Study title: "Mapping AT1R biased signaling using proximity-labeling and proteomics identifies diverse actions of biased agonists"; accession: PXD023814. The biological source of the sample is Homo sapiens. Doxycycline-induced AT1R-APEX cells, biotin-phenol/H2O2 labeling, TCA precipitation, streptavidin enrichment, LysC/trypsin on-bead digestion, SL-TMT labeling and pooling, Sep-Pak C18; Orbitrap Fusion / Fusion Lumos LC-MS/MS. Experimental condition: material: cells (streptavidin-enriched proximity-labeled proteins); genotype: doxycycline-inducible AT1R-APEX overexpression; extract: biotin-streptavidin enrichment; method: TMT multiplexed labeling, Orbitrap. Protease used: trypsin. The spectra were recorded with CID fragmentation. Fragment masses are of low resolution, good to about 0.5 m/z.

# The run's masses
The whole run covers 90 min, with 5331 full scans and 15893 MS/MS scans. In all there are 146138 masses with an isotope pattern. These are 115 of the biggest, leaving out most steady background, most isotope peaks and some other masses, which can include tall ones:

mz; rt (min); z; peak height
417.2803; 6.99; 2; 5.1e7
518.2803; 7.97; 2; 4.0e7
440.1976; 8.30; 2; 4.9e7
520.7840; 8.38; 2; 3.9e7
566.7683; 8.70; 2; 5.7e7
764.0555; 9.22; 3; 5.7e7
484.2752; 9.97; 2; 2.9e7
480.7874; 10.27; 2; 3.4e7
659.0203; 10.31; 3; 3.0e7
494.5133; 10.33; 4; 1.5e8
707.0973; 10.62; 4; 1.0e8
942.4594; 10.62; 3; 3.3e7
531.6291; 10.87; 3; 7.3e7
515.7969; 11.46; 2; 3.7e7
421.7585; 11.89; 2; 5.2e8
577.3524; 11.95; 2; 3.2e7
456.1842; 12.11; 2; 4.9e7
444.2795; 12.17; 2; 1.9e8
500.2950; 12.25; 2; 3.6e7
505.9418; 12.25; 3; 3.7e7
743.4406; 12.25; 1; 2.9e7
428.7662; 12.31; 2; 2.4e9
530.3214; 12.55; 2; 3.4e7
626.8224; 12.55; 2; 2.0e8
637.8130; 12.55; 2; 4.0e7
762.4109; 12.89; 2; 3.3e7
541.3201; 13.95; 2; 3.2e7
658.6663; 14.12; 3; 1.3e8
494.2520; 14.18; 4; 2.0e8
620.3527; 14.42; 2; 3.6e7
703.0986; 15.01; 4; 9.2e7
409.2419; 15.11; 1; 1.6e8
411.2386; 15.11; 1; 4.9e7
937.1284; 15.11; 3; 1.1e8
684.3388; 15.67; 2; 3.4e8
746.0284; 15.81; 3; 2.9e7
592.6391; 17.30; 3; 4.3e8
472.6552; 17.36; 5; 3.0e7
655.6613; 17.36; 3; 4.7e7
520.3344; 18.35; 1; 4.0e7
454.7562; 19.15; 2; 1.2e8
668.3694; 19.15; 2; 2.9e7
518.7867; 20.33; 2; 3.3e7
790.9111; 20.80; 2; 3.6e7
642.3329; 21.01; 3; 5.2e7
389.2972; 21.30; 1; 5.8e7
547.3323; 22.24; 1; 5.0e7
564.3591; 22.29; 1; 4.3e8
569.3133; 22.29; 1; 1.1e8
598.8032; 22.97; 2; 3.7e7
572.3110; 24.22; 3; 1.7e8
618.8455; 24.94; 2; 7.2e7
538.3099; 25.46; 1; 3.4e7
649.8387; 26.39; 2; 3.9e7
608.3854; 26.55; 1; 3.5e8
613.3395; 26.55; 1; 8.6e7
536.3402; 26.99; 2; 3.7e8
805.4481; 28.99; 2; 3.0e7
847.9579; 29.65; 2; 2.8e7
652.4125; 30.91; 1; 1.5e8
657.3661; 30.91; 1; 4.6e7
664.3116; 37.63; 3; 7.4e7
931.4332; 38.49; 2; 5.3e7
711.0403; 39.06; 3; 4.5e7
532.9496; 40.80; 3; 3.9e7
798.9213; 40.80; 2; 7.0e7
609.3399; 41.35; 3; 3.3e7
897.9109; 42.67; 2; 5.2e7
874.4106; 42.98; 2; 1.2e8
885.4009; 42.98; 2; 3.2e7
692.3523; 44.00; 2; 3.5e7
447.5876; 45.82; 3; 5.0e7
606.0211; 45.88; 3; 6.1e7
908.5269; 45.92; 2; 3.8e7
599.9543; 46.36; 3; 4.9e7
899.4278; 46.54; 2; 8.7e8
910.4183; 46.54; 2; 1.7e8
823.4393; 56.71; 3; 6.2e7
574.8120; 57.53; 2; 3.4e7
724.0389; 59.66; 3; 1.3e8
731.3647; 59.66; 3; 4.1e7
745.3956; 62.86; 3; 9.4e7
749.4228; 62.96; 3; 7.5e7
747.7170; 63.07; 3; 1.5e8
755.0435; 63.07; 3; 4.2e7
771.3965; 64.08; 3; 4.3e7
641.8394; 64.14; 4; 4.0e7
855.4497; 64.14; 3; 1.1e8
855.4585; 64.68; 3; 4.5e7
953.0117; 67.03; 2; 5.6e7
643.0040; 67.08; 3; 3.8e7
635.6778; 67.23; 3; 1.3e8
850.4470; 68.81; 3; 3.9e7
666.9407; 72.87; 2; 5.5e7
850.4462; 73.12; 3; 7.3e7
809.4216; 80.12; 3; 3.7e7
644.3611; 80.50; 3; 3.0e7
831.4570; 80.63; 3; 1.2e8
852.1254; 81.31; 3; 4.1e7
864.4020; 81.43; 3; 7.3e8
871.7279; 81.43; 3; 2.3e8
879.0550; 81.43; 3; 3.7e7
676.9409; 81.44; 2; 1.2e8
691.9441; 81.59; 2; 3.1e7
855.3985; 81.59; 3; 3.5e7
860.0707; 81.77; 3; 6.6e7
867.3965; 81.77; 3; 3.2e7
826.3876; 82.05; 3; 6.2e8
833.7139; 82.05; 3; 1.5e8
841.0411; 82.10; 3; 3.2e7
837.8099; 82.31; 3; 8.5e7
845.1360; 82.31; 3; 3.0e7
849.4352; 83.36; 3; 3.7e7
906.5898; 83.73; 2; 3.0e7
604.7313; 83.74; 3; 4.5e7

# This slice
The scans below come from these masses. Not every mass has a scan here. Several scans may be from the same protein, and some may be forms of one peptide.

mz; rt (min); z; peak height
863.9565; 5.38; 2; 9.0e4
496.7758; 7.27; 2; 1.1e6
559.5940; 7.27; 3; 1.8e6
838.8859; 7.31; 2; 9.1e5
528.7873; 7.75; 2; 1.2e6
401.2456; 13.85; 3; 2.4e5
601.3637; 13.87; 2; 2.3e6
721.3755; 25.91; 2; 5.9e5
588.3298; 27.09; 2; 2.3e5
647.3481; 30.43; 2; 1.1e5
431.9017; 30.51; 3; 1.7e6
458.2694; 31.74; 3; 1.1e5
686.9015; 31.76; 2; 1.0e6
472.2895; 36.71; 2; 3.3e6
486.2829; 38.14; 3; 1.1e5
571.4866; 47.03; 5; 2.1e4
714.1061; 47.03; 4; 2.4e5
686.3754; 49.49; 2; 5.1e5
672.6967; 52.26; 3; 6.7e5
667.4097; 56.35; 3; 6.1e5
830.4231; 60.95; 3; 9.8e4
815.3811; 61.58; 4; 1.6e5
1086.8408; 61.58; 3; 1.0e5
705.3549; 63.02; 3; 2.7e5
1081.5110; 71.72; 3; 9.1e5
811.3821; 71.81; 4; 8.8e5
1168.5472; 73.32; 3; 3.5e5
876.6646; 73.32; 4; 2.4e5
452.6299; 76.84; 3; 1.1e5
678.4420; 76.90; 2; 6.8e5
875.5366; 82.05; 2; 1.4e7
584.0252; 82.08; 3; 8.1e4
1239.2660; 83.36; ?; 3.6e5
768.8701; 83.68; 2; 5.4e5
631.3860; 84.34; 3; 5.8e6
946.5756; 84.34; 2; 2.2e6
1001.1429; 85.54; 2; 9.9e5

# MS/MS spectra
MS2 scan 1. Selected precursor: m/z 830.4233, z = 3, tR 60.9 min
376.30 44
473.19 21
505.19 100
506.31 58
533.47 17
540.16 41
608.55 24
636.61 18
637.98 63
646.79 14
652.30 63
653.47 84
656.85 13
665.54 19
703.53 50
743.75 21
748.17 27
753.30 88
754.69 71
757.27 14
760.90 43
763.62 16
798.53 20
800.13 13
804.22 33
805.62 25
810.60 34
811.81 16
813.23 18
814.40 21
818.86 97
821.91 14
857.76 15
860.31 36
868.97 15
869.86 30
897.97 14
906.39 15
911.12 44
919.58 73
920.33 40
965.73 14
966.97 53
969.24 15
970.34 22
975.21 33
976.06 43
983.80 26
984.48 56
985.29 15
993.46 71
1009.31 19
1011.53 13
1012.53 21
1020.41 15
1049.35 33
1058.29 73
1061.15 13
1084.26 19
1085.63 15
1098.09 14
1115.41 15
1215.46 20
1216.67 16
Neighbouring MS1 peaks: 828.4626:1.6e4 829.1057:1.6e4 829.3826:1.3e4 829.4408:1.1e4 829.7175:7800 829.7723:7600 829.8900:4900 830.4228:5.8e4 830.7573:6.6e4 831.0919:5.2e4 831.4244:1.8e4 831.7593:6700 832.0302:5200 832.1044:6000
Ions assigned:
376.30  y1
505.19  y2
652.30  y3
753.30  y4
1215.46  y8
757.27  y11++
814.40  y12++
975.21  y15++
540.16  b5
637.98  b12++
703.53  b13++
760.90  b14++
804.22  b15++
868.97  b16++
919.58  b17++
993.46  b18++
Peptide call: TTTHVPPELGQIMDSETFEK(tmt)
Confidence in the match: confident

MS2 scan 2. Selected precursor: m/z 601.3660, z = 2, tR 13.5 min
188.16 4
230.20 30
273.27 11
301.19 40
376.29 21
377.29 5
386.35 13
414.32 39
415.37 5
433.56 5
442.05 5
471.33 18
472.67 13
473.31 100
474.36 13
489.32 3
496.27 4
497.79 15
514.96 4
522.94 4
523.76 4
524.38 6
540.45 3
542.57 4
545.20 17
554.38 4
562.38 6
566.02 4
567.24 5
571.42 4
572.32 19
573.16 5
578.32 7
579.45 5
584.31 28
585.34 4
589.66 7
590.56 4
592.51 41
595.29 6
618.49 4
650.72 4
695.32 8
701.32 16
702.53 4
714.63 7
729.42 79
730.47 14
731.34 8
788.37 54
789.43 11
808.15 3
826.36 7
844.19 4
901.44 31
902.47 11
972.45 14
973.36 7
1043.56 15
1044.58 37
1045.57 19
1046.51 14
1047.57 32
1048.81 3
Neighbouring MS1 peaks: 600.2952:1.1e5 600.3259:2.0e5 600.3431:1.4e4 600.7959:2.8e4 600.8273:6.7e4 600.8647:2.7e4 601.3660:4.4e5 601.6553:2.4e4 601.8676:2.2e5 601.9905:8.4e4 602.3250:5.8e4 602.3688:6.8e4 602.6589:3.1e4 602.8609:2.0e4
Ions assigned:
376.29  y1
473.31  y2
788.37  y5
901.44  y6
301.19  b1
414.32  b2
471.33  b3
729.42  b5
826.36  b6
584.31  y3-H2O
273.27  a1
386.35  a2
572.32  a4
592.51  parent-H2O++
377.29  y1 iso1
415.37  b2 iso1
474.36  y2 iso1
730.47  b5 iso1
789.43  y5 iso1
902.47  y6 iso1
Peptide call: (tmt)-ALGEEPK(tmt)
Confidence in the match: probable

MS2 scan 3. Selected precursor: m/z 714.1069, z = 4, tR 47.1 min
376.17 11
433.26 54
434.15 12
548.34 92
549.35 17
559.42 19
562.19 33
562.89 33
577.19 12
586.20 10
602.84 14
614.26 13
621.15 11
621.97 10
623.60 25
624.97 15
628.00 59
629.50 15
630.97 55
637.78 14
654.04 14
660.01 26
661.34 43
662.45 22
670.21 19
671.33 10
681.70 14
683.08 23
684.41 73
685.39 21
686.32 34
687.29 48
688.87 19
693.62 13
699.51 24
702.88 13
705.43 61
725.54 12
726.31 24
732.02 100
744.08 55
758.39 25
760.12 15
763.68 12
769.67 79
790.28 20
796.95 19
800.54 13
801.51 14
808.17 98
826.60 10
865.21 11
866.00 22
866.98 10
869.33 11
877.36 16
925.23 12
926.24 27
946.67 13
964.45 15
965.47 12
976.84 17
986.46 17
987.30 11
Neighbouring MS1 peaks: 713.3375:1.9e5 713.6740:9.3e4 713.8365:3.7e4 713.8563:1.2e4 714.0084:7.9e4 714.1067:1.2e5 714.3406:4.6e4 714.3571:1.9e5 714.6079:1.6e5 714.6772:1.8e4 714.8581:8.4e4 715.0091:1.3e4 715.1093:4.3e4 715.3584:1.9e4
Ions assigned:
376.17  y1
433.26  y2
548.34  y3
661.34  y4
790.28  y5
877.36  y6
964.45  y7
744.08  y11++
800.54  y12++
586.20  b3
758.39  b5
986.46  b7
562.19  b8++
628.00  b9++
684.41  b10++
796.95  b12++
630.97  b14+++
769.67  b18+++
434.15  y2 iso1
549.35  y3 iso1
662.45  y4 iso1
987.30  b7 iso1
Peptide call: (tmt)-LQN(deam)GDLDHMIPQHC(cam)SSELDGK(tmt)
Confidence in the match: probable
Lower-ranked matches: (tmt)-LQ(deam)NGDLDHMIPQHC(cam)SSELDGK(tmt) (unlikely)

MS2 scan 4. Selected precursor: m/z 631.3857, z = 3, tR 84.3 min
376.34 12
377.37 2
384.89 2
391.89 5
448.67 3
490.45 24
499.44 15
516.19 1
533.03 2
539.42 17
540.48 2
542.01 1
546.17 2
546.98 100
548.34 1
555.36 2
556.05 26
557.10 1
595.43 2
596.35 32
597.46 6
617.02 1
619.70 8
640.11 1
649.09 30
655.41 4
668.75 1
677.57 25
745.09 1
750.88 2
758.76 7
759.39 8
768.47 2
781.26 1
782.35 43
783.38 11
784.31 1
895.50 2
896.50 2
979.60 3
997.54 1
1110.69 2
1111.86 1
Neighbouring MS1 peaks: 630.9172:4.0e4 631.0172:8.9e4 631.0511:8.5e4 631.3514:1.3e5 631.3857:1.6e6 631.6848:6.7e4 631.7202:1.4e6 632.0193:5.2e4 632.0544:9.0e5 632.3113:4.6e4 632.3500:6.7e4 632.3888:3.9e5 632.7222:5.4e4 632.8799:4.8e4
Ions assigned:
376.34  y1
539.42  y2
596.35  y3
782.35  y4
391.89  y4++
619.70  y8++
655.41  b5
768.47  b6
384.89  b6++
499.44  b8++
1110.69  b9
556.05  b9++
649.09  b10++
677.57  b11++
546.98  b9-H2O++
490.45  b8-H2O++ or y6-NH3++
377.37  y1 iso1
540.48  y2 iso1
597.46  y3 iso1
783.38  y4 iso1
1111.86  b9 iso1
Peptide call: (tmt)-AAALVLQTIWGYK(tmt)
Confidence in the match: confident

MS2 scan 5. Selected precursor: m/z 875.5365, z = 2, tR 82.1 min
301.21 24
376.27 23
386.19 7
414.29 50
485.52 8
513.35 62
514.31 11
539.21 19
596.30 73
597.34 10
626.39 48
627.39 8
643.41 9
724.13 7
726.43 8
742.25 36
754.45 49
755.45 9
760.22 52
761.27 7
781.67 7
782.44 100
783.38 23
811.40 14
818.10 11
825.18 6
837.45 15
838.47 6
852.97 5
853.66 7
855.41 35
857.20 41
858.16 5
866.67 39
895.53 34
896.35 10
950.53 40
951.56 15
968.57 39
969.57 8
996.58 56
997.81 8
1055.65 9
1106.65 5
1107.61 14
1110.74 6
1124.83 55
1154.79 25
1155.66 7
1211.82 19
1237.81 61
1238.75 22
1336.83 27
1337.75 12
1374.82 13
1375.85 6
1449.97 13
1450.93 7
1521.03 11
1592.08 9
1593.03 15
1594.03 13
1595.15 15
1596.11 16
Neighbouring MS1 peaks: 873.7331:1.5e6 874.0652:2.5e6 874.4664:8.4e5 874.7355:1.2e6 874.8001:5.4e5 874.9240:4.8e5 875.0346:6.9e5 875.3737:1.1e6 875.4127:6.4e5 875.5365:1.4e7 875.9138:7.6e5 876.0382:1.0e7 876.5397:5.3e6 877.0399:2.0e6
Compared with scan 4, this peptide measures about 142.08 Da lighter. Shared peaks include scan 4's y1, y2, y3 and y4. Shifted by that mass: scan 4's b5 to 513.35 (b3 here), b6 to 626.39 (b4 here), b9 to 968.57 (b7 here).
Ions assigned:
376.27  y1
539.21  y2
596.30  y3
782.44  y4
895.53  y5
996.58  y6
1124.83  y7
1237.81  y8
1336.83  y9
1449.97  y10
301.21  b1
414.29  b2
513.35  b3
626.39  b4
754.45  b5
855.41  b6
968.57  b7
1154.79  b8
1211.82  b9
1374.82  b10
1106.65  y7-H2O
1107.61  y7-NH3
837.45  b6-H2O
950.53  b7-H2O
386.19  a2
485.52  a3
726.43  a5
866.67  parent-H2O++
514.31  b3 iso1
597.34  y3 iso1
627.39  b4 iso1
755.45  b5 iso1
783.38  y4 iso1
896.35  y5 iso1
969.57  b7 iso1
1155.66  b8 iso1
1238.75  y8 iso1
1337.75  y9 iso1
1375.85  b10 iso1
1450.93  y10 iso1
Peptide call: (tmt)-ALVLQTIWGYK(tmt)
Confidence in the match: confident

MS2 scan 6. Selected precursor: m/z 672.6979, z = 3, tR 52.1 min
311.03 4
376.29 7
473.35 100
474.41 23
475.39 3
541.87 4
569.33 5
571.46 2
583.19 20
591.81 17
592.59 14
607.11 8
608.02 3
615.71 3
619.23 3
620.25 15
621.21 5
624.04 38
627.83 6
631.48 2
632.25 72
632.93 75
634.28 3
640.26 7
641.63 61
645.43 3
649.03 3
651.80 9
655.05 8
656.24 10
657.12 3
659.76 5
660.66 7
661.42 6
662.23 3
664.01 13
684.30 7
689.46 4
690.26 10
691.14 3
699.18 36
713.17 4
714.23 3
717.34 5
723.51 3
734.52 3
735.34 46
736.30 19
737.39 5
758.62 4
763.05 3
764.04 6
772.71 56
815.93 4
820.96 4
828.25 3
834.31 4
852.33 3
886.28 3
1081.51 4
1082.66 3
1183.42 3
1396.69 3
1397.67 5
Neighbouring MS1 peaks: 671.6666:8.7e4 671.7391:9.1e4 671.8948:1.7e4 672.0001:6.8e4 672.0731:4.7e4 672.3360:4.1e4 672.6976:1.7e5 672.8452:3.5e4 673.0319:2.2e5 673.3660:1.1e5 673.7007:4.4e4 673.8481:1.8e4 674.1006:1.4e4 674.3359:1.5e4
Ions assigned:
376.29  y1
473.35  y2
620.25  y3
735.34  y4
569.33  b3
684.30  b4
852.33  b6
1081.51  b8
591.81  b9++
641.63  b10++
1396.69  b11
699.18  b11++
772.71  b12++
820.96  b13++
717.34  y4-H2O
632.25  b10-H2O++
656.24  a4
583.19  y8++ or b9-H2O++
690.26  b11-H2O++ or b11-NH3++
474.41  y2 iso1
621.21  y3 iso1
736.30  y4 iso1
1082.66  b8 iso1
Peptide call: (tmt)-PIEDPANDTVDFPK(tmt)
Confidence in the match: confident

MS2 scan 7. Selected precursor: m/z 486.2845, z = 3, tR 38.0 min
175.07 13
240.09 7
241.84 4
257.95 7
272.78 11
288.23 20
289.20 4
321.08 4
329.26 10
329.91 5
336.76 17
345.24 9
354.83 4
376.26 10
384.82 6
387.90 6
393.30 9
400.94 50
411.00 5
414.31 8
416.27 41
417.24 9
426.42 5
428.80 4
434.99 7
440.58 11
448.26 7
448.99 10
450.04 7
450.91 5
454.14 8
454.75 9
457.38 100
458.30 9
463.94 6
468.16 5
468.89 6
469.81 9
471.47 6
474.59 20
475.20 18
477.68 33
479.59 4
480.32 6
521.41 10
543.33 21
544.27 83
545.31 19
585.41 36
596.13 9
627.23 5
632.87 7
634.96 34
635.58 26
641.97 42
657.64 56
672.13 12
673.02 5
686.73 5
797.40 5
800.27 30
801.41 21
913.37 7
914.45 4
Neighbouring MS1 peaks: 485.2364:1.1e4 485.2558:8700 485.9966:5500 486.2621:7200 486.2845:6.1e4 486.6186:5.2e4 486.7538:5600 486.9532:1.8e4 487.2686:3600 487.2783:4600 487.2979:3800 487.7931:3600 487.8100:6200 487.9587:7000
Ions assigned:
175.07  y1
288.23  y2
416.27  y3
544.27  y4
272.78  y4++
329.26  y5++
393.30  y6++
414.31  b2
543.33  b3
336.76  b4++
800.27  b5
400.94  b5++
913.37  b6
457.38  b6++
521.41  b7++
585.41  b8++
641.97  b9++
448.26  b6-H2O++
632.87  b9-H2O++
417.24  y3 iso1
545.31  y4 iso1
Peptide call: (tmt)-ALEEQLQQIR
Confidence in the match: confident

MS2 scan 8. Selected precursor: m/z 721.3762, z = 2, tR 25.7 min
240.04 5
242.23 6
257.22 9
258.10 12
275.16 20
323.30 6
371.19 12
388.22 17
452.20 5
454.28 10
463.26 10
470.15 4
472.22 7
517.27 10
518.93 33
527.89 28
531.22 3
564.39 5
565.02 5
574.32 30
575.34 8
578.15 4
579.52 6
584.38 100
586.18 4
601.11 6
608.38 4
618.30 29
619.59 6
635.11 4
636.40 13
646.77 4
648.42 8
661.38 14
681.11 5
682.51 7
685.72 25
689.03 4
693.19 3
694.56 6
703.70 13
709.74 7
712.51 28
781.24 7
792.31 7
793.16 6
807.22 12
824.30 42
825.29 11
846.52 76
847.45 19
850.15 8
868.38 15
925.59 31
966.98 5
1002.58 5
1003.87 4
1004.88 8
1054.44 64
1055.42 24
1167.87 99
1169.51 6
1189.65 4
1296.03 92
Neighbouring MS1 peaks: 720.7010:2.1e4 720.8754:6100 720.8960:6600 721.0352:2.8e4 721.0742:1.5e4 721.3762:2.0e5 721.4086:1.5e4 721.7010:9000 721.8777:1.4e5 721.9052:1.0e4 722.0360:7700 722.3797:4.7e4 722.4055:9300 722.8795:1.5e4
Ions assigned: none
Peptide call: unassigned

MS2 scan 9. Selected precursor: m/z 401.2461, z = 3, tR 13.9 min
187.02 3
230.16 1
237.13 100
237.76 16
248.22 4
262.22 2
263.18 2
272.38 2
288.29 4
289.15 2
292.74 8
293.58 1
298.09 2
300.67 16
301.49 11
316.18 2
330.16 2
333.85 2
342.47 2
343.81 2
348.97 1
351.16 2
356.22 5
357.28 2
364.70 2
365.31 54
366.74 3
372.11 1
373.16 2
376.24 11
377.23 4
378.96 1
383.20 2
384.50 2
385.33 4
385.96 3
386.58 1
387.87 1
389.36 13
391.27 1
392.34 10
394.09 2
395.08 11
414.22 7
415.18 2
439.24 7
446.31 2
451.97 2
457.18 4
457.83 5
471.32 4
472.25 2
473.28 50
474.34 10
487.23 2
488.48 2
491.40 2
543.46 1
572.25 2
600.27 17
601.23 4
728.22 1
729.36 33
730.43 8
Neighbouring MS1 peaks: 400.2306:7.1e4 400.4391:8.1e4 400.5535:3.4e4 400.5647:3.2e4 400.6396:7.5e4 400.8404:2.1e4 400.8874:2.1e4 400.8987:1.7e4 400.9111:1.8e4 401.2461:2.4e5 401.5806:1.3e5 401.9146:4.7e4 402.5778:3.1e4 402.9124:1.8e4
Same neutral mass as scan 2, at another charge and at about the same time. Shared peaks include scan 2's b2, b3, b5, y1 and y2.
Ions assigned:
376.24  y1
473.28  y2
237.13  y2++
414.22  b2
471.32  b3
600.27  b4
300.67  b4++
729.36  b5
365.31  b5++
356.22  b5-H2O++
415.18  b2 iso1
474.34  y2 iso1
601.23  b4 iso1
730.43  b5 iso1
Peptide call: (tmt)-ALGEEPK(tmt)
Confidence in the match: confident

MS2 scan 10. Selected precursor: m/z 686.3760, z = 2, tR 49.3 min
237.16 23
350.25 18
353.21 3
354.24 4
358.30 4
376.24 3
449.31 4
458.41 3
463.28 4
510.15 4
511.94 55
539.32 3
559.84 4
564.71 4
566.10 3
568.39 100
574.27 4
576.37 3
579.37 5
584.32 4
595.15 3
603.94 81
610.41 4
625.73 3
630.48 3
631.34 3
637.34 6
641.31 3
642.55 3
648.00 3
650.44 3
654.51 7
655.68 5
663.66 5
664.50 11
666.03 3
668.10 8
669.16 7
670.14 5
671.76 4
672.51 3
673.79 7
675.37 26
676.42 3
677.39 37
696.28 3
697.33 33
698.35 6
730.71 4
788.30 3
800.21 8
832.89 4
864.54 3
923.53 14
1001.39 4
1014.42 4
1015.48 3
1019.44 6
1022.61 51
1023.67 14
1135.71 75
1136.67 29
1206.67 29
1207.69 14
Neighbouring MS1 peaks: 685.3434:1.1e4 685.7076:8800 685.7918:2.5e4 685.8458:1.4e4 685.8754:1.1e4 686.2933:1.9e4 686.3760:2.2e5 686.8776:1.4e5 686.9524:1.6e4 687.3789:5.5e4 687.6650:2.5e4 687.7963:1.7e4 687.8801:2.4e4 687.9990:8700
Ions assigned:
237.16  y2
350.25  y3
449.31  y4
675.37  y6
358.30  b1
584.32  b3
697.33  b4
923.53  b6
1022.61  b7
1135.71  b8
1206.67  b9
677.39  parent-H2O++
676.42  y6 iso1
698.35  b4 iso1
1023.67  b7 iso1
1136.67  b8 iso1
1207.69  b9 iso1
Peptide call: (tmt)-QPELPEVIAM(ox)
Confidence in the match: confident

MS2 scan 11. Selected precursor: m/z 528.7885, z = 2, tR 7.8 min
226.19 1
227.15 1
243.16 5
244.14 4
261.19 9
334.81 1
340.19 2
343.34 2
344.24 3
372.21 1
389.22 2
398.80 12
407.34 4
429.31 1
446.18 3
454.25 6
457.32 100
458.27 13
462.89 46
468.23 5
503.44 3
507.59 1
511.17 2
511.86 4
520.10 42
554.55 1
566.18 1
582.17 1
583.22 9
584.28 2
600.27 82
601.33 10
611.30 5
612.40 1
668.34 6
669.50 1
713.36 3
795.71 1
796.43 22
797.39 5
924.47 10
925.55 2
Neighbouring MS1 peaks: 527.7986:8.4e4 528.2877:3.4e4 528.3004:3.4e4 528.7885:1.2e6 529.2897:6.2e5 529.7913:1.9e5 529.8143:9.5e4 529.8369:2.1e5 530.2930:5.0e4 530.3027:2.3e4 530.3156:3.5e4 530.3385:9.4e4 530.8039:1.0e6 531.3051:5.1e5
Ions assigned:
261.19  y2
389.22  y3
446.18  y4
600.27  y6
713.36  y7
344.24  b1
457.32  b2
611.30  b4
668.34  b5
796.43  b6
924.47  b7
243.16  y2-H2O
583.22  y6-NH3
520.10  parent-H2O++
458.27  b2 iso1
584.28  y6-NH3 iso1
601.33  y6 iso1
612.40  b4 iso1
669.50  b5 iso1
797.39  b6 iso1
925.55  b7 iso1
Peptide call: (tmt)-NLPGGQQN
Confidence in the match: confident

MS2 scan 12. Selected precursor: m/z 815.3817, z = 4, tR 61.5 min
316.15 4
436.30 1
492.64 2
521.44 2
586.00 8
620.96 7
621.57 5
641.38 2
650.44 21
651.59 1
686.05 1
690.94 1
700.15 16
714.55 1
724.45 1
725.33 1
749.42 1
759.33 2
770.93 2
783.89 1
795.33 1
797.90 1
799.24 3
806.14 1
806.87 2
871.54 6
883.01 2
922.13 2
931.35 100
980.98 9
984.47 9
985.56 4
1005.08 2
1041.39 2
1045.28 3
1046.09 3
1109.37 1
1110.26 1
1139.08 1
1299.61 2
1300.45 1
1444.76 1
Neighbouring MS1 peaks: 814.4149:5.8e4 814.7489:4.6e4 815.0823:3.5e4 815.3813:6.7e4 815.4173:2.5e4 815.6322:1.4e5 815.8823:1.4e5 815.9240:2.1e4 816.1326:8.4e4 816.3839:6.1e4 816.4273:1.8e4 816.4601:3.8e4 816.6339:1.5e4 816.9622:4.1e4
Ions assigned:
931.35  y15++
620.96  y15+++
1045.28  y17++
759.33  y19+++
871.54  b5
984.47  b6
586.00  b8++
650.44  b9++
700.15  b10++
985.56  b6 iso1
Peptide call: (tmt)-SYEDM(ox)IGEEVPSDQYYWAPLAQHER
Confidence in the match: probable

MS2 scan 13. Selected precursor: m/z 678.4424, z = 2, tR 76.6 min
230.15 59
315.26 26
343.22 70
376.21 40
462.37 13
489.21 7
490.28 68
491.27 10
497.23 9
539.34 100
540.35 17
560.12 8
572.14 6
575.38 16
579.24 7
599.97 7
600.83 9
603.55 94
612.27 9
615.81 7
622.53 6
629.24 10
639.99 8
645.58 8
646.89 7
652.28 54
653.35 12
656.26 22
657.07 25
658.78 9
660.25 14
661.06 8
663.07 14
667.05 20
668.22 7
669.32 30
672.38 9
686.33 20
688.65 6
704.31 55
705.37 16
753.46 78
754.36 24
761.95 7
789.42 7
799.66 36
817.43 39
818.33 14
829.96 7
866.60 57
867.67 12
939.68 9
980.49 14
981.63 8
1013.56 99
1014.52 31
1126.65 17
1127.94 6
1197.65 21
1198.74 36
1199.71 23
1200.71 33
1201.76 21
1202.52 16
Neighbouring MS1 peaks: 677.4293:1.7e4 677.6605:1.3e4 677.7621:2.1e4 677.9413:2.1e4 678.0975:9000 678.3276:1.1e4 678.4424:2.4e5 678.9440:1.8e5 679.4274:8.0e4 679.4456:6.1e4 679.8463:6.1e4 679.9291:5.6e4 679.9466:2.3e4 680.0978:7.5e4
Ions assigned:
376.21  y1
539.34  y2
652.28  y3
753.46  y4
866.60  y5
1013.56  y6
343.22  b1
490.28  b2
603.55  b3
704.31  b4
817.43  b5
980.49  b6
686.33  b4-H2O
315.26  a1
462.37  a2
575.38  a3
789.42  a5
669.32  parent-H2O++
491.27  b2 iso1
540.35  y2 iso1
653.35  y3 iso1
705.37  b4 iso1
754.36  y4 iso1
818.33  b5 iso1
867.67  y5 iso1
981.63  b6 iso1
1014.52  y6 iso1
Peptide call: (tmt)-LFITIYK(tmt)
Confidence in the match: confident

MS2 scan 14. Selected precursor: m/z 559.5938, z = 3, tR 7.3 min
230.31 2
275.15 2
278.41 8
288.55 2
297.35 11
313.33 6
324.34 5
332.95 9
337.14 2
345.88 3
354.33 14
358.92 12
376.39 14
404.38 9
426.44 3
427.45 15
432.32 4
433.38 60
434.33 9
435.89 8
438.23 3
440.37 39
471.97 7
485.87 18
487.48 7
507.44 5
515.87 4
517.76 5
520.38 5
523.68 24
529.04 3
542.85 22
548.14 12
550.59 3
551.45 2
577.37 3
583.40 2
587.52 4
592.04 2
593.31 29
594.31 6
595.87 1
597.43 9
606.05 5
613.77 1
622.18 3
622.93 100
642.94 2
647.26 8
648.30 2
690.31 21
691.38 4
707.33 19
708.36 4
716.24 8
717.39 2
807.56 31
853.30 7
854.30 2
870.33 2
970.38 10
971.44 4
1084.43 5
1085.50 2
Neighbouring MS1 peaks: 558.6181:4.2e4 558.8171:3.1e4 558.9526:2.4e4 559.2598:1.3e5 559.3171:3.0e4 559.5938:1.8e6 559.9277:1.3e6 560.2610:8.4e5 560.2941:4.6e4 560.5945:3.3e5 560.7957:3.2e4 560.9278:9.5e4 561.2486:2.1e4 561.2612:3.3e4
Ions assigned:
376.39  y1
433.38  y2
593.31  y3
297.35  y3++
707.33  y4
354.33  y4++
870.33  y5
435.89  y5++
515.87  y6++
647.26  b3
807.56  b4
404.38  b4++
970.38  b5
485.87  b5++
1084.43  b6
542.85  b6++
622.93  b7++
690.31  y4-NH3
434.33  y2 iso1
594.31  y3 iso1
648.30  b3 iso1
691.38  y4-NH3 iso1
708.36  y4 iso1
971.44  b5 iso1
1085.50  b6 iso1
Peptide call: (tmt)-EQC(cam)C(cam)YNC(cam)GK(tmt)
Confidence in the match: confident

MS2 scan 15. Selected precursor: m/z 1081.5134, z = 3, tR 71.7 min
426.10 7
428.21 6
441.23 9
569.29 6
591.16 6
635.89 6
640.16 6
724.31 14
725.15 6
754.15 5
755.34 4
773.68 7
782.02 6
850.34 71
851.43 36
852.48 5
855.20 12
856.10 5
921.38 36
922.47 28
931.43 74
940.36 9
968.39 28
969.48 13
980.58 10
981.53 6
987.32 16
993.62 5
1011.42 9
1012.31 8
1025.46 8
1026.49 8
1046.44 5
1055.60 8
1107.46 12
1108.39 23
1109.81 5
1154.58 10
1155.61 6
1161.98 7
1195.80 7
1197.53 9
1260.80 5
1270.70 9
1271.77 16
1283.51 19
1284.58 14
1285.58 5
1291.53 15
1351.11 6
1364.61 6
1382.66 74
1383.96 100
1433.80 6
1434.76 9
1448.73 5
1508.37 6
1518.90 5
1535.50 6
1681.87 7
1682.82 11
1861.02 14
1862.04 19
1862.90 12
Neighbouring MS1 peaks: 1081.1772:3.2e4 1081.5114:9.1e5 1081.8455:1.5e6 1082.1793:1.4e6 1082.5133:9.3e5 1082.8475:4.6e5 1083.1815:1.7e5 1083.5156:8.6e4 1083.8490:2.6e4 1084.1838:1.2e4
Relative to scan 12, the neutral mass is about 15.98 Da lighter. Shared peaks include that scan's y15++. Shifted by that mass: that scan's b5 to 855.20, b6 to 968.39.
Ions assigned:
441.23  y3
569.29  y4
640.16  y5
850.34  y7
921.38  y8
1107.46  y9
1270.70  y10
635.89  y10++
1433.80  y11
1861.02  y15
931.43  y15++
980.58  y16++
1109.81  y18++
724.31  b4
855.20  b5
968.39  b6
1025.46  b7
1154.58  b8
1283.51  b9
1382.66  b10
1681.87  b13
987.32  b15++
591.16  b3-H2O
1364.61  b10-H2O
940.36  a6
725.15  b4 iso1
851.43  y7 iso1
856.10  b5 iso1
969.48  b6 iso1
1155.61  b8 iso1
1284.58  b9 iso1
1862.04  y15 iso1
Peptide call: (tmt)-SYEDMIGEEVPSDQYYWAPLAQHER
Confidence in the match: confident

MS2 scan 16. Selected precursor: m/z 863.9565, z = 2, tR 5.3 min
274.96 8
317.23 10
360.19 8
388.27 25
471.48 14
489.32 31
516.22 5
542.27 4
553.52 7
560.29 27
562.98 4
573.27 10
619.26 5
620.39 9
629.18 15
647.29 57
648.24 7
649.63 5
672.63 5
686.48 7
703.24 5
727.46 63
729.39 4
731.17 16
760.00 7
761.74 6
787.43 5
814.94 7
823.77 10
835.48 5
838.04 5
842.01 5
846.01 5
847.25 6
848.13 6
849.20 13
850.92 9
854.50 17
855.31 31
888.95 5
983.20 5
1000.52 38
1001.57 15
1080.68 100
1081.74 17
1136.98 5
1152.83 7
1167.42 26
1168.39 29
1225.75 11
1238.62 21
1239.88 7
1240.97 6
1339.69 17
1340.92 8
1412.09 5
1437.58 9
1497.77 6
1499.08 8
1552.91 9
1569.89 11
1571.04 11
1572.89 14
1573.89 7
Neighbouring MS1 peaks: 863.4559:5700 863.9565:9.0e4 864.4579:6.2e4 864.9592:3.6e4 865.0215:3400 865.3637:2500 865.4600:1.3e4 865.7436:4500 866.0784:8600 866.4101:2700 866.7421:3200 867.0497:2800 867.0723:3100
Ions assigned:
727.46  y6
1080.68  y9
1238.62  y11
1339.69  y12
317.23  b1
388.27  b2
489.32  b3
560.29  b4
647.29  b5
1000.52  b8
1225.75  b10
1552.91  b13
542.27  b4-H2O
854.50  b7-H2O
360.19  a2
648.24  b5 iso1
1001.57  b8 iso1
1081.74  y9 iso1
Peptide call: (tmt)-SATASPQQPQAQQR
Confidence in the match: confident

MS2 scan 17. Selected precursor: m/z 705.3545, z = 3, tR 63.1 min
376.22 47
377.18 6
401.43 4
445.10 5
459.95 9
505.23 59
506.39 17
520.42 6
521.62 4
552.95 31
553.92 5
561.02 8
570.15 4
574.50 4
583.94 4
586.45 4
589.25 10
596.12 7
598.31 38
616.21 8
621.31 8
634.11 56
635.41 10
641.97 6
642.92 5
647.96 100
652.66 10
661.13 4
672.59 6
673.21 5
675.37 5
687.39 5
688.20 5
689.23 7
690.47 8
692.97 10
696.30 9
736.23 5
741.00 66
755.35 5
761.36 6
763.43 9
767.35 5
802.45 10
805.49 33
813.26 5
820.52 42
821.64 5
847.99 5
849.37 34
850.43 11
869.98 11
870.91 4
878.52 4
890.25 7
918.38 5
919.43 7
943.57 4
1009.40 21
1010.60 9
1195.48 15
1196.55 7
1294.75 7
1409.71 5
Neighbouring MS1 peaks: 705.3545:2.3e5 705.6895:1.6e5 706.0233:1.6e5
Ions assigned:
376.22  y1
505.23  y2
634.11  y3
820.52  y5
919.43  y6
459.95  y6++
552.95  y7++
878.52  y12++
621.31  b3
736.23  b4
849.37  b5
1009.40  b6
1195.48  b7
598.31  b7++
647.96  b8++
1409.71  b9
741.00  b10++
805.49  b11++
869.98  b12++
616.21  y3-H2O
687.39  y4-H2O
589.25  b7-H2O++
696.30  b9-H2O++
377.18  y1 iso1
506.39  y2 iso1
821.64  y5 iso1
850.43  b5 iso1
1196.55  b7 iso1
Peptide call: (tmt)-EYVDIC(cam)WVDAEEK(tmt)
Confidence in the match: confident

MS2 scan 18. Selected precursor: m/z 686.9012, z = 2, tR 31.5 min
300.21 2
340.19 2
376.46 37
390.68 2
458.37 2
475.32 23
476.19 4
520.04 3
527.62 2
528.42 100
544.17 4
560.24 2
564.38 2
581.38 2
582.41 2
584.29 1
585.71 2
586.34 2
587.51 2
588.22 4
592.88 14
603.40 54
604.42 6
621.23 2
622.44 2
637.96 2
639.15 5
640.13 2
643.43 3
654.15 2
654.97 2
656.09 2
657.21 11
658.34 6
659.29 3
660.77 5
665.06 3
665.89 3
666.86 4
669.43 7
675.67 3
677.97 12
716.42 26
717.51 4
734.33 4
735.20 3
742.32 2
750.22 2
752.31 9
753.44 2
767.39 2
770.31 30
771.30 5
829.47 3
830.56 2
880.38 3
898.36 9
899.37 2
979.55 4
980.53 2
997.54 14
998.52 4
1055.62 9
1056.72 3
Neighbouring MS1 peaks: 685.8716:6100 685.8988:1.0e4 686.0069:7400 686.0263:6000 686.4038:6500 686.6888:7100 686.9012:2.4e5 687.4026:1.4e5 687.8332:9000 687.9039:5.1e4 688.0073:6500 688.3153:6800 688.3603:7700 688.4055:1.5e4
Ions assigned:
376.46  y1
475.32  y2
603.40  y3
716.42  y4
829.47  y5
1055.62  y7
528.42  y7++
592.88  y8++
643.43  y9++
544.17  b5
657.21  b6
770.31  b7
898.36  b8
997.54  b9
752.31  b7-H2O
880.38  b8-H2O
979.55  b9-H2O
742.32  a7
677.97  parent-H2O++
476.19  y2 iso1
604.42  y3 iso1
658.34  b6 iso1
717.51  y4 iso1
753.44  b7-H2O iso1
771.30  b7 iso1
899.37  b8 iso1
998.52  b9 iso1
1056.72  y7 iso1
Peptide call: STEPELIQVK(tmt)
Confidence in the match: confident

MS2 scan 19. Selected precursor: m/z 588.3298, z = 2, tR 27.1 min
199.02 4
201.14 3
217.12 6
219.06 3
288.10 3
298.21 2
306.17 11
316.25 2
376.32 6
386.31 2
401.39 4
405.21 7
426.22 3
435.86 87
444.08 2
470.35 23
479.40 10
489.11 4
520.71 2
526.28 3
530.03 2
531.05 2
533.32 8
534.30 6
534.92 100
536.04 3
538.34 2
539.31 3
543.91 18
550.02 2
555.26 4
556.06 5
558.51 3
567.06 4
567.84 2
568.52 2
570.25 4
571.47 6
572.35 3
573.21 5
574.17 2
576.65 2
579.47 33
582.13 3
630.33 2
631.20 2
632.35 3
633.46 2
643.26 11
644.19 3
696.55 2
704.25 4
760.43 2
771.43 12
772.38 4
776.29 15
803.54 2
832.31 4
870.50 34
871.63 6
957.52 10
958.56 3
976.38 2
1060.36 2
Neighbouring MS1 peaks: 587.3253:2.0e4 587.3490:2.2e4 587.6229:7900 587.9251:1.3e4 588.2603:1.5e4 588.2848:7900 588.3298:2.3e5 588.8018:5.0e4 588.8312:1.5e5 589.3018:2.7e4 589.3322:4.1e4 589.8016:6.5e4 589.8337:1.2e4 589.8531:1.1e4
Ions assigned:
219.06  y2
306.17  y3
405.21  y4
533.32  y5
632.35  y6
832.31  y8
643.26  b4
771.43  b5
870.50  b6
957.52  b7
201.14  y2-H2O
288.10  y3-H2O
526.28  b3-H2O
316.25  a1
579.47  parent-H2O++
644.19  b4 iso1
772.38  b5 iso1
871.63  b6 iso1
958.56  b7 iso1
Peptide call: (tmt)-NLSVQVSEA
Confidence in the match: confident

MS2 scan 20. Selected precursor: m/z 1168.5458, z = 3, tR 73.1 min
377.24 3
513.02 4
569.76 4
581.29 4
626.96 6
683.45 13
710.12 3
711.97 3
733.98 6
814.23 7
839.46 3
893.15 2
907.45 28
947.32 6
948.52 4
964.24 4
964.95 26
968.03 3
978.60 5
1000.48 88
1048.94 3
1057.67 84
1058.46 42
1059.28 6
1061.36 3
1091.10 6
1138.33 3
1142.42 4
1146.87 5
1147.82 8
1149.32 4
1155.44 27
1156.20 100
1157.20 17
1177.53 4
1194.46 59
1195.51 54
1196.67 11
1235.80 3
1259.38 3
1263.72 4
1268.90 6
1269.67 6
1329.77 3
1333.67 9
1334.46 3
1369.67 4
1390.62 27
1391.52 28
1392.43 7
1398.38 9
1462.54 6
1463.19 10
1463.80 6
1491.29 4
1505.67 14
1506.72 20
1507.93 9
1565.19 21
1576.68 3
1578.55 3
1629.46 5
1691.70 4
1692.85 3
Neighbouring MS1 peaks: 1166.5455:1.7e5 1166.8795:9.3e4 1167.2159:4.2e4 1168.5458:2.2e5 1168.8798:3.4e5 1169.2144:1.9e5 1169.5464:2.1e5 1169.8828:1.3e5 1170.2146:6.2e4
Ions assigned:
377.24  y4
581.29  y6
710.12  y7
839.46  y8
1194.46  y11
1390.62  y13
1505.67  y14
1576.68  y15
1691.70  y16
513.02  b5++
626.96  b7++
733.98  b9++
814.23  b10++
907.45  b11++
964.95  b12++
1000.48  b13++
1057.67  b14++
1155.44  b16++
1268.90  b18++
1462.54  b21++
1235.80  b7-NH3
683.45  b8++ or b2-H2O
1195.51  y11 iso1
1391.52  y13 iso1
1692.85  y16 iso1
Peptide call: (tmt)-NK(tmt)PPEIDITC(cam)WDADPVPEEEEGFEGGD
Confidence in the match: confident

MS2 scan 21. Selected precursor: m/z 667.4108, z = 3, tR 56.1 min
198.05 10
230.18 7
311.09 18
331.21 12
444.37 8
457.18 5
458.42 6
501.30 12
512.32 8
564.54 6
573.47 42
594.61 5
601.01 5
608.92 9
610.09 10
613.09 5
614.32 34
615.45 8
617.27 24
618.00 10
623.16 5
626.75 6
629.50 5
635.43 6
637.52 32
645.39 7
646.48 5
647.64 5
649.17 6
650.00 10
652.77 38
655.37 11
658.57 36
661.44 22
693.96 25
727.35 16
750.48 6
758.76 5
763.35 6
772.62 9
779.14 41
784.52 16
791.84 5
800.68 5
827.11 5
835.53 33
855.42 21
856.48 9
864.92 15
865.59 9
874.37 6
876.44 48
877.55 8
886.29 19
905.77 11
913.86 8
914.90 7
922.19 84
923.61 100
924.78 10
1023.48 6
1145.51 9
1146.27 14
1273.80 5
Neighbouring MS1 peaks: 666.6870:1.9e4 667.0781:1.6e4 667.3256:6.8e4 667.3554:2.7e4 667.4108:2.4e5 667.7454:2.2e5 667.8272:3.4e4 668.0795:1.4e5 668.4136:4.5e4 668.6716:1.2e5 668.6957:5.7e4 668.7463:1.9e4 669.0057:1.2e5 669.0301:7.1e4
Ions assigned:
457.18  y4
1145.51  y8
573.47  y8++
608.92  y9++
1273.80  y10
637.52  y10++
693.96  y11++
750.48  y12++
779.14  y13++
835.53  y14++
331.21  b1
444.37  b2
501.30  b3
614.32  b4
727.35  b5
784.52  b6
855.42  b7
772.62  b11++
864.92  b13++
913.86  b14++
661.44  parent-H2O+++
615.45  b4 iso1
856.48  b7 iso1
Peptide call: (tmt)-TIGIIGAPFSK(tmt)GQPR
Confidence in the match: confident

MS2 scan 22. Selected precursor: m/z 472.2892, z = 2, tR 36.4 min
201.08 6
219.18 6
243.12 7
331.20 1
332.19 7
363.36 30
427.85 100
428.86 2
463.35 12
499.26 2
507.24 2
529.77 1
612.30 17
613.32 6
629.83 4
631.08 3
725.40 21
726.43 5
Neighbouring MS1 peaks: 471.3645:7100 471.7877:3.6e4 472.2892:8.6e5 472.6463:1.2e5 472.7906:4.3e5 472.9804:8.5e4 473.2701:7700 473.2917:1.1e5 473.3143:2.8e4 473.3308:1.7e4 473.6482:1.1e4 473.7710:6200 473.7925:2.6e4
Ions assigned:
219.18  y2
332.19  y3
331.20  b1
499.26  b3
612.30  b4
725.40  b5
201.08  y2-H2O
463.35  parent-H2O++
726.43  b5 iso1
Peptide call: (tmt)-TPAILEA
Confidence in the match: confident

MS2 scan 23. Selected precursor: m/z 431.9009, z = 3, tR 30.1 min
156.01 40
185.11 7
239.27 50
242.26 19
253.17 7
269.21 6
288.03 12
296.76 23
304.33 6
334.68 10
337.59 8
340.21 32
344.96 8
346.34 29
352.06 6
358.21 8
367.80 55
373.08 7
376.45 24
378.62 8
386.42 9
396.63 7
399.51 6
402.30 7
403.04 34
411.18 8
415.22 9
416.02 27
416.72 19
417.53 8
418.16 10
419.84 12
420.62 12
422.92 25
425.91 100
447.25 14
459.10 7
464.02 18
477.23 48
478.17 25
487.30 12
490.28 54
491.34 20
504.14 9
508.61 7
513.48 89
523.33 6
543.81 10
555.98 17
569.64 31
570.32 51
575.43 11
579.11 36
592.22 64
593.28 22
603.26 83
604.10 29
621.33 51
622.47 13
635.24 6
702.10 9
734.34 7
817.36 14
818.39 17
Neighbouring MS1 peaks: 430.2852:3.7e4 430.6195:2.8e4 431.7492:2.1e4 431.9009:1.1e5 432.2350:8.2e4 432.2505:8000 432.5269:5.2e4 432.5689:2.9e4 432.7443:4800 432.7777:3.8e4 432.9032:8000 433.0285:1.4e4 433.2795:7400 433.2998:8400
Ions assigned:
156.01  y1
269.21  y2
340.21  y3
477.23  y4
239.27  y4++
592.22  y5
296.76  y5++
346.34  y6++
403.04  y7++
490.28  b2
603.26  b3
817.36  b5
513.48  b7++
569.64  b8++
425.91  parent-H2O+++
491.34  b2 iso1
593.28  y5 iso1
604.10  b3 iso1
Peptide call: (tmt)-MEIVDHALH
Confidence in the match: confident

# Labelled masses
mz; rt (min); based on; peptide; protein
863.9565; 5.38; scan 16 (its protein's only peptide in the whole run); (tmt)-SATASPQQPQAQQR; SORBS1 (or a close relative) (rests on one peptide)
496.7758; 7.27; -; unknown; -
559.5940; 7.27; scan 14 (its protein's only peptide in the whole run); (tmt)-EQC(cam)C(cam)YNC(cam)GK(tmt); CNBP (rests on one peptide)
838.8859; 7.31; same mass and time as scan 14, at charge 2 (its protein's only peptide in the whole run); (tmt)-EQC(cam)C(cam)YNC(cam)GK(tmt); CNBP (rests on one peptide)
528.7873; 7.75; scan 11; (tmt)-NLPGGQQN; CTNND1
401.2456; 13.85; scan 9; (tmt)-ALGEEPK(tmt); HLCS
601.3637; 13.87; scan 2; (tmt)-ALGEEPK(tmt); HLCS
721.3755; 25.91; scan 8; unknown; -
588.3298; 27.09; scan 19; (tmt)-NLSVQVSEA; NOTCH2
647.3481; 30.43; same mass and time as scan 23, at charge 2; (tmt)-MEIVDHALH; CTNND1
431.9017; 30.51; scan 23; (tmt)-MEIVDHALH; CTNND1
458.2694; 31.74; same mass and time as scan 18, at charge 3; STEPELIQVK(tmt); SLC1A5
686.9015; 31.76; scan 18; STEPELIQVK(tmt); SLC1A5
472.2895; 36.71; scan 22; (tmt)-TPAILEA; CTNND1
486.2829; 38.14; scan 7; (tmt)-ALEEQLQQIR; KRT10 (or a close relative), a contaminant
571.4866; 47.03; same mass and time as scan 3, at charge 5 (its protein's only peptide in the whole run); (tmt)-LQN(deam)GDLDHMIPQHC(cam)SSELDGK(tmt) (site uncertain); SLC39A14 (rests on one peptide)
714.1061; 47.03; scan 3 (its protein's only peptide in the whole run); (tmt)-LQN(deam)GDLDHMIPQHC(cam)SSELDGK(tmt) (site uncertain); SLC39A14 (rests on one peptide)
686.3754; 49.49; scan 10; (tmt)-QPELPEVIAM(ox); CTNND1
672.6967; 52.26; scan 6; (tmt)-PIEDPANDTVDFPK(tmt); CTNND1
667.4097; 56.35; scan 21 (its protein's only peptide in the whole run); (tmt)-TIGIIGAPFSK(tmt)GQPR; ARG1 (rests on one peptide)
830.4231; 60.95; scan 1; TTTHVPPELGQIMDSETFEK(tmt); ZMPSTE24
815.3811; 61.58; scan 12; (tmt)-SYEDM(ox)IGEEVPSDQYYWAPLAQHER; CTNND1
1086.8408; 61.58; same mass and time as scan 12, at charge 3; (tmt)-SYEDM(ox)IGEEVPSDQYYWAPLAQHER; CTNND1
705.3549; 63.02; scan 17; (tmt)-EYVDIC(cam)WVDAEEK(tmt); ZFYVE16
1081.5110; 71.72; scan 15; (tmt)-SYEDMIGEEVPSDQYYWAPLAQHER; CTNND1
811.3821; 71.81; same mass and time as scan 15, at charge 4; (tmt)-SYEDMIGEEVPSDQYYWAPLAQHER; CTNND1
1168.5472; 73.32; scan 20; (tmt)-NK(tmt)PPEIDITC(cam)WDADPVPEEEEGFEGGD; DBN1
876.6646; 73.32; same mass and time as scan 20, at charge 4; (tmt)-NK(tmt)PPEIDITC(cam)WDADPVPEEEEGFEGGD; DBN1
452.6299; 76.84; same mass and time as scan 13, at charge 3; (tmt)-LFITIYK(tmt); ZFYVE16
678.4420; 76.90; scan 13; (tmt)-LFITIYK(tmt); ZFYVE16
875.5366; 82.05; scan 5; (tmt)-ALVLQTIWGYK(tmt); CTNND1
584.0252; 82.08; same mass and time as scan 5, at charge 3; (tmt)-ALVLQTIWGYK(tmt); CTNND1
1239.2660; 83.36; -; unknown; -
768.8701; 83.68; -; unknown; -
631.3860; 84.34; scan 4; (tmt)-AAALVLQTIWGYK(tmt); CTNND1
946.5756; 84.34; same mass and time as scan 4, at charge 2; (tmt)-AAALVLQTIWGYK(tmt); CTNND1
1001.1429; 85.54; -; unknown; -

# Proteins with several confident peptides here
- Scans 4, 5, 6, 10, 11, 12, 15, 22 and 23: 8 peptides of Catenin delta-1 (CTNND1, O60716). These scans cover residues 320-344, 365-374, 487-495, 635-648, 677-683, 758-765 and 821-833 of its 968 residues.
- Scans 13 and 17: 2 peptides of Zinc finger FYVE domain-containing protein 16 (ZFYVE16, Q7Z3T8). These scans cover residues 1117-1123 and 1380-1392 of its 1539 residues.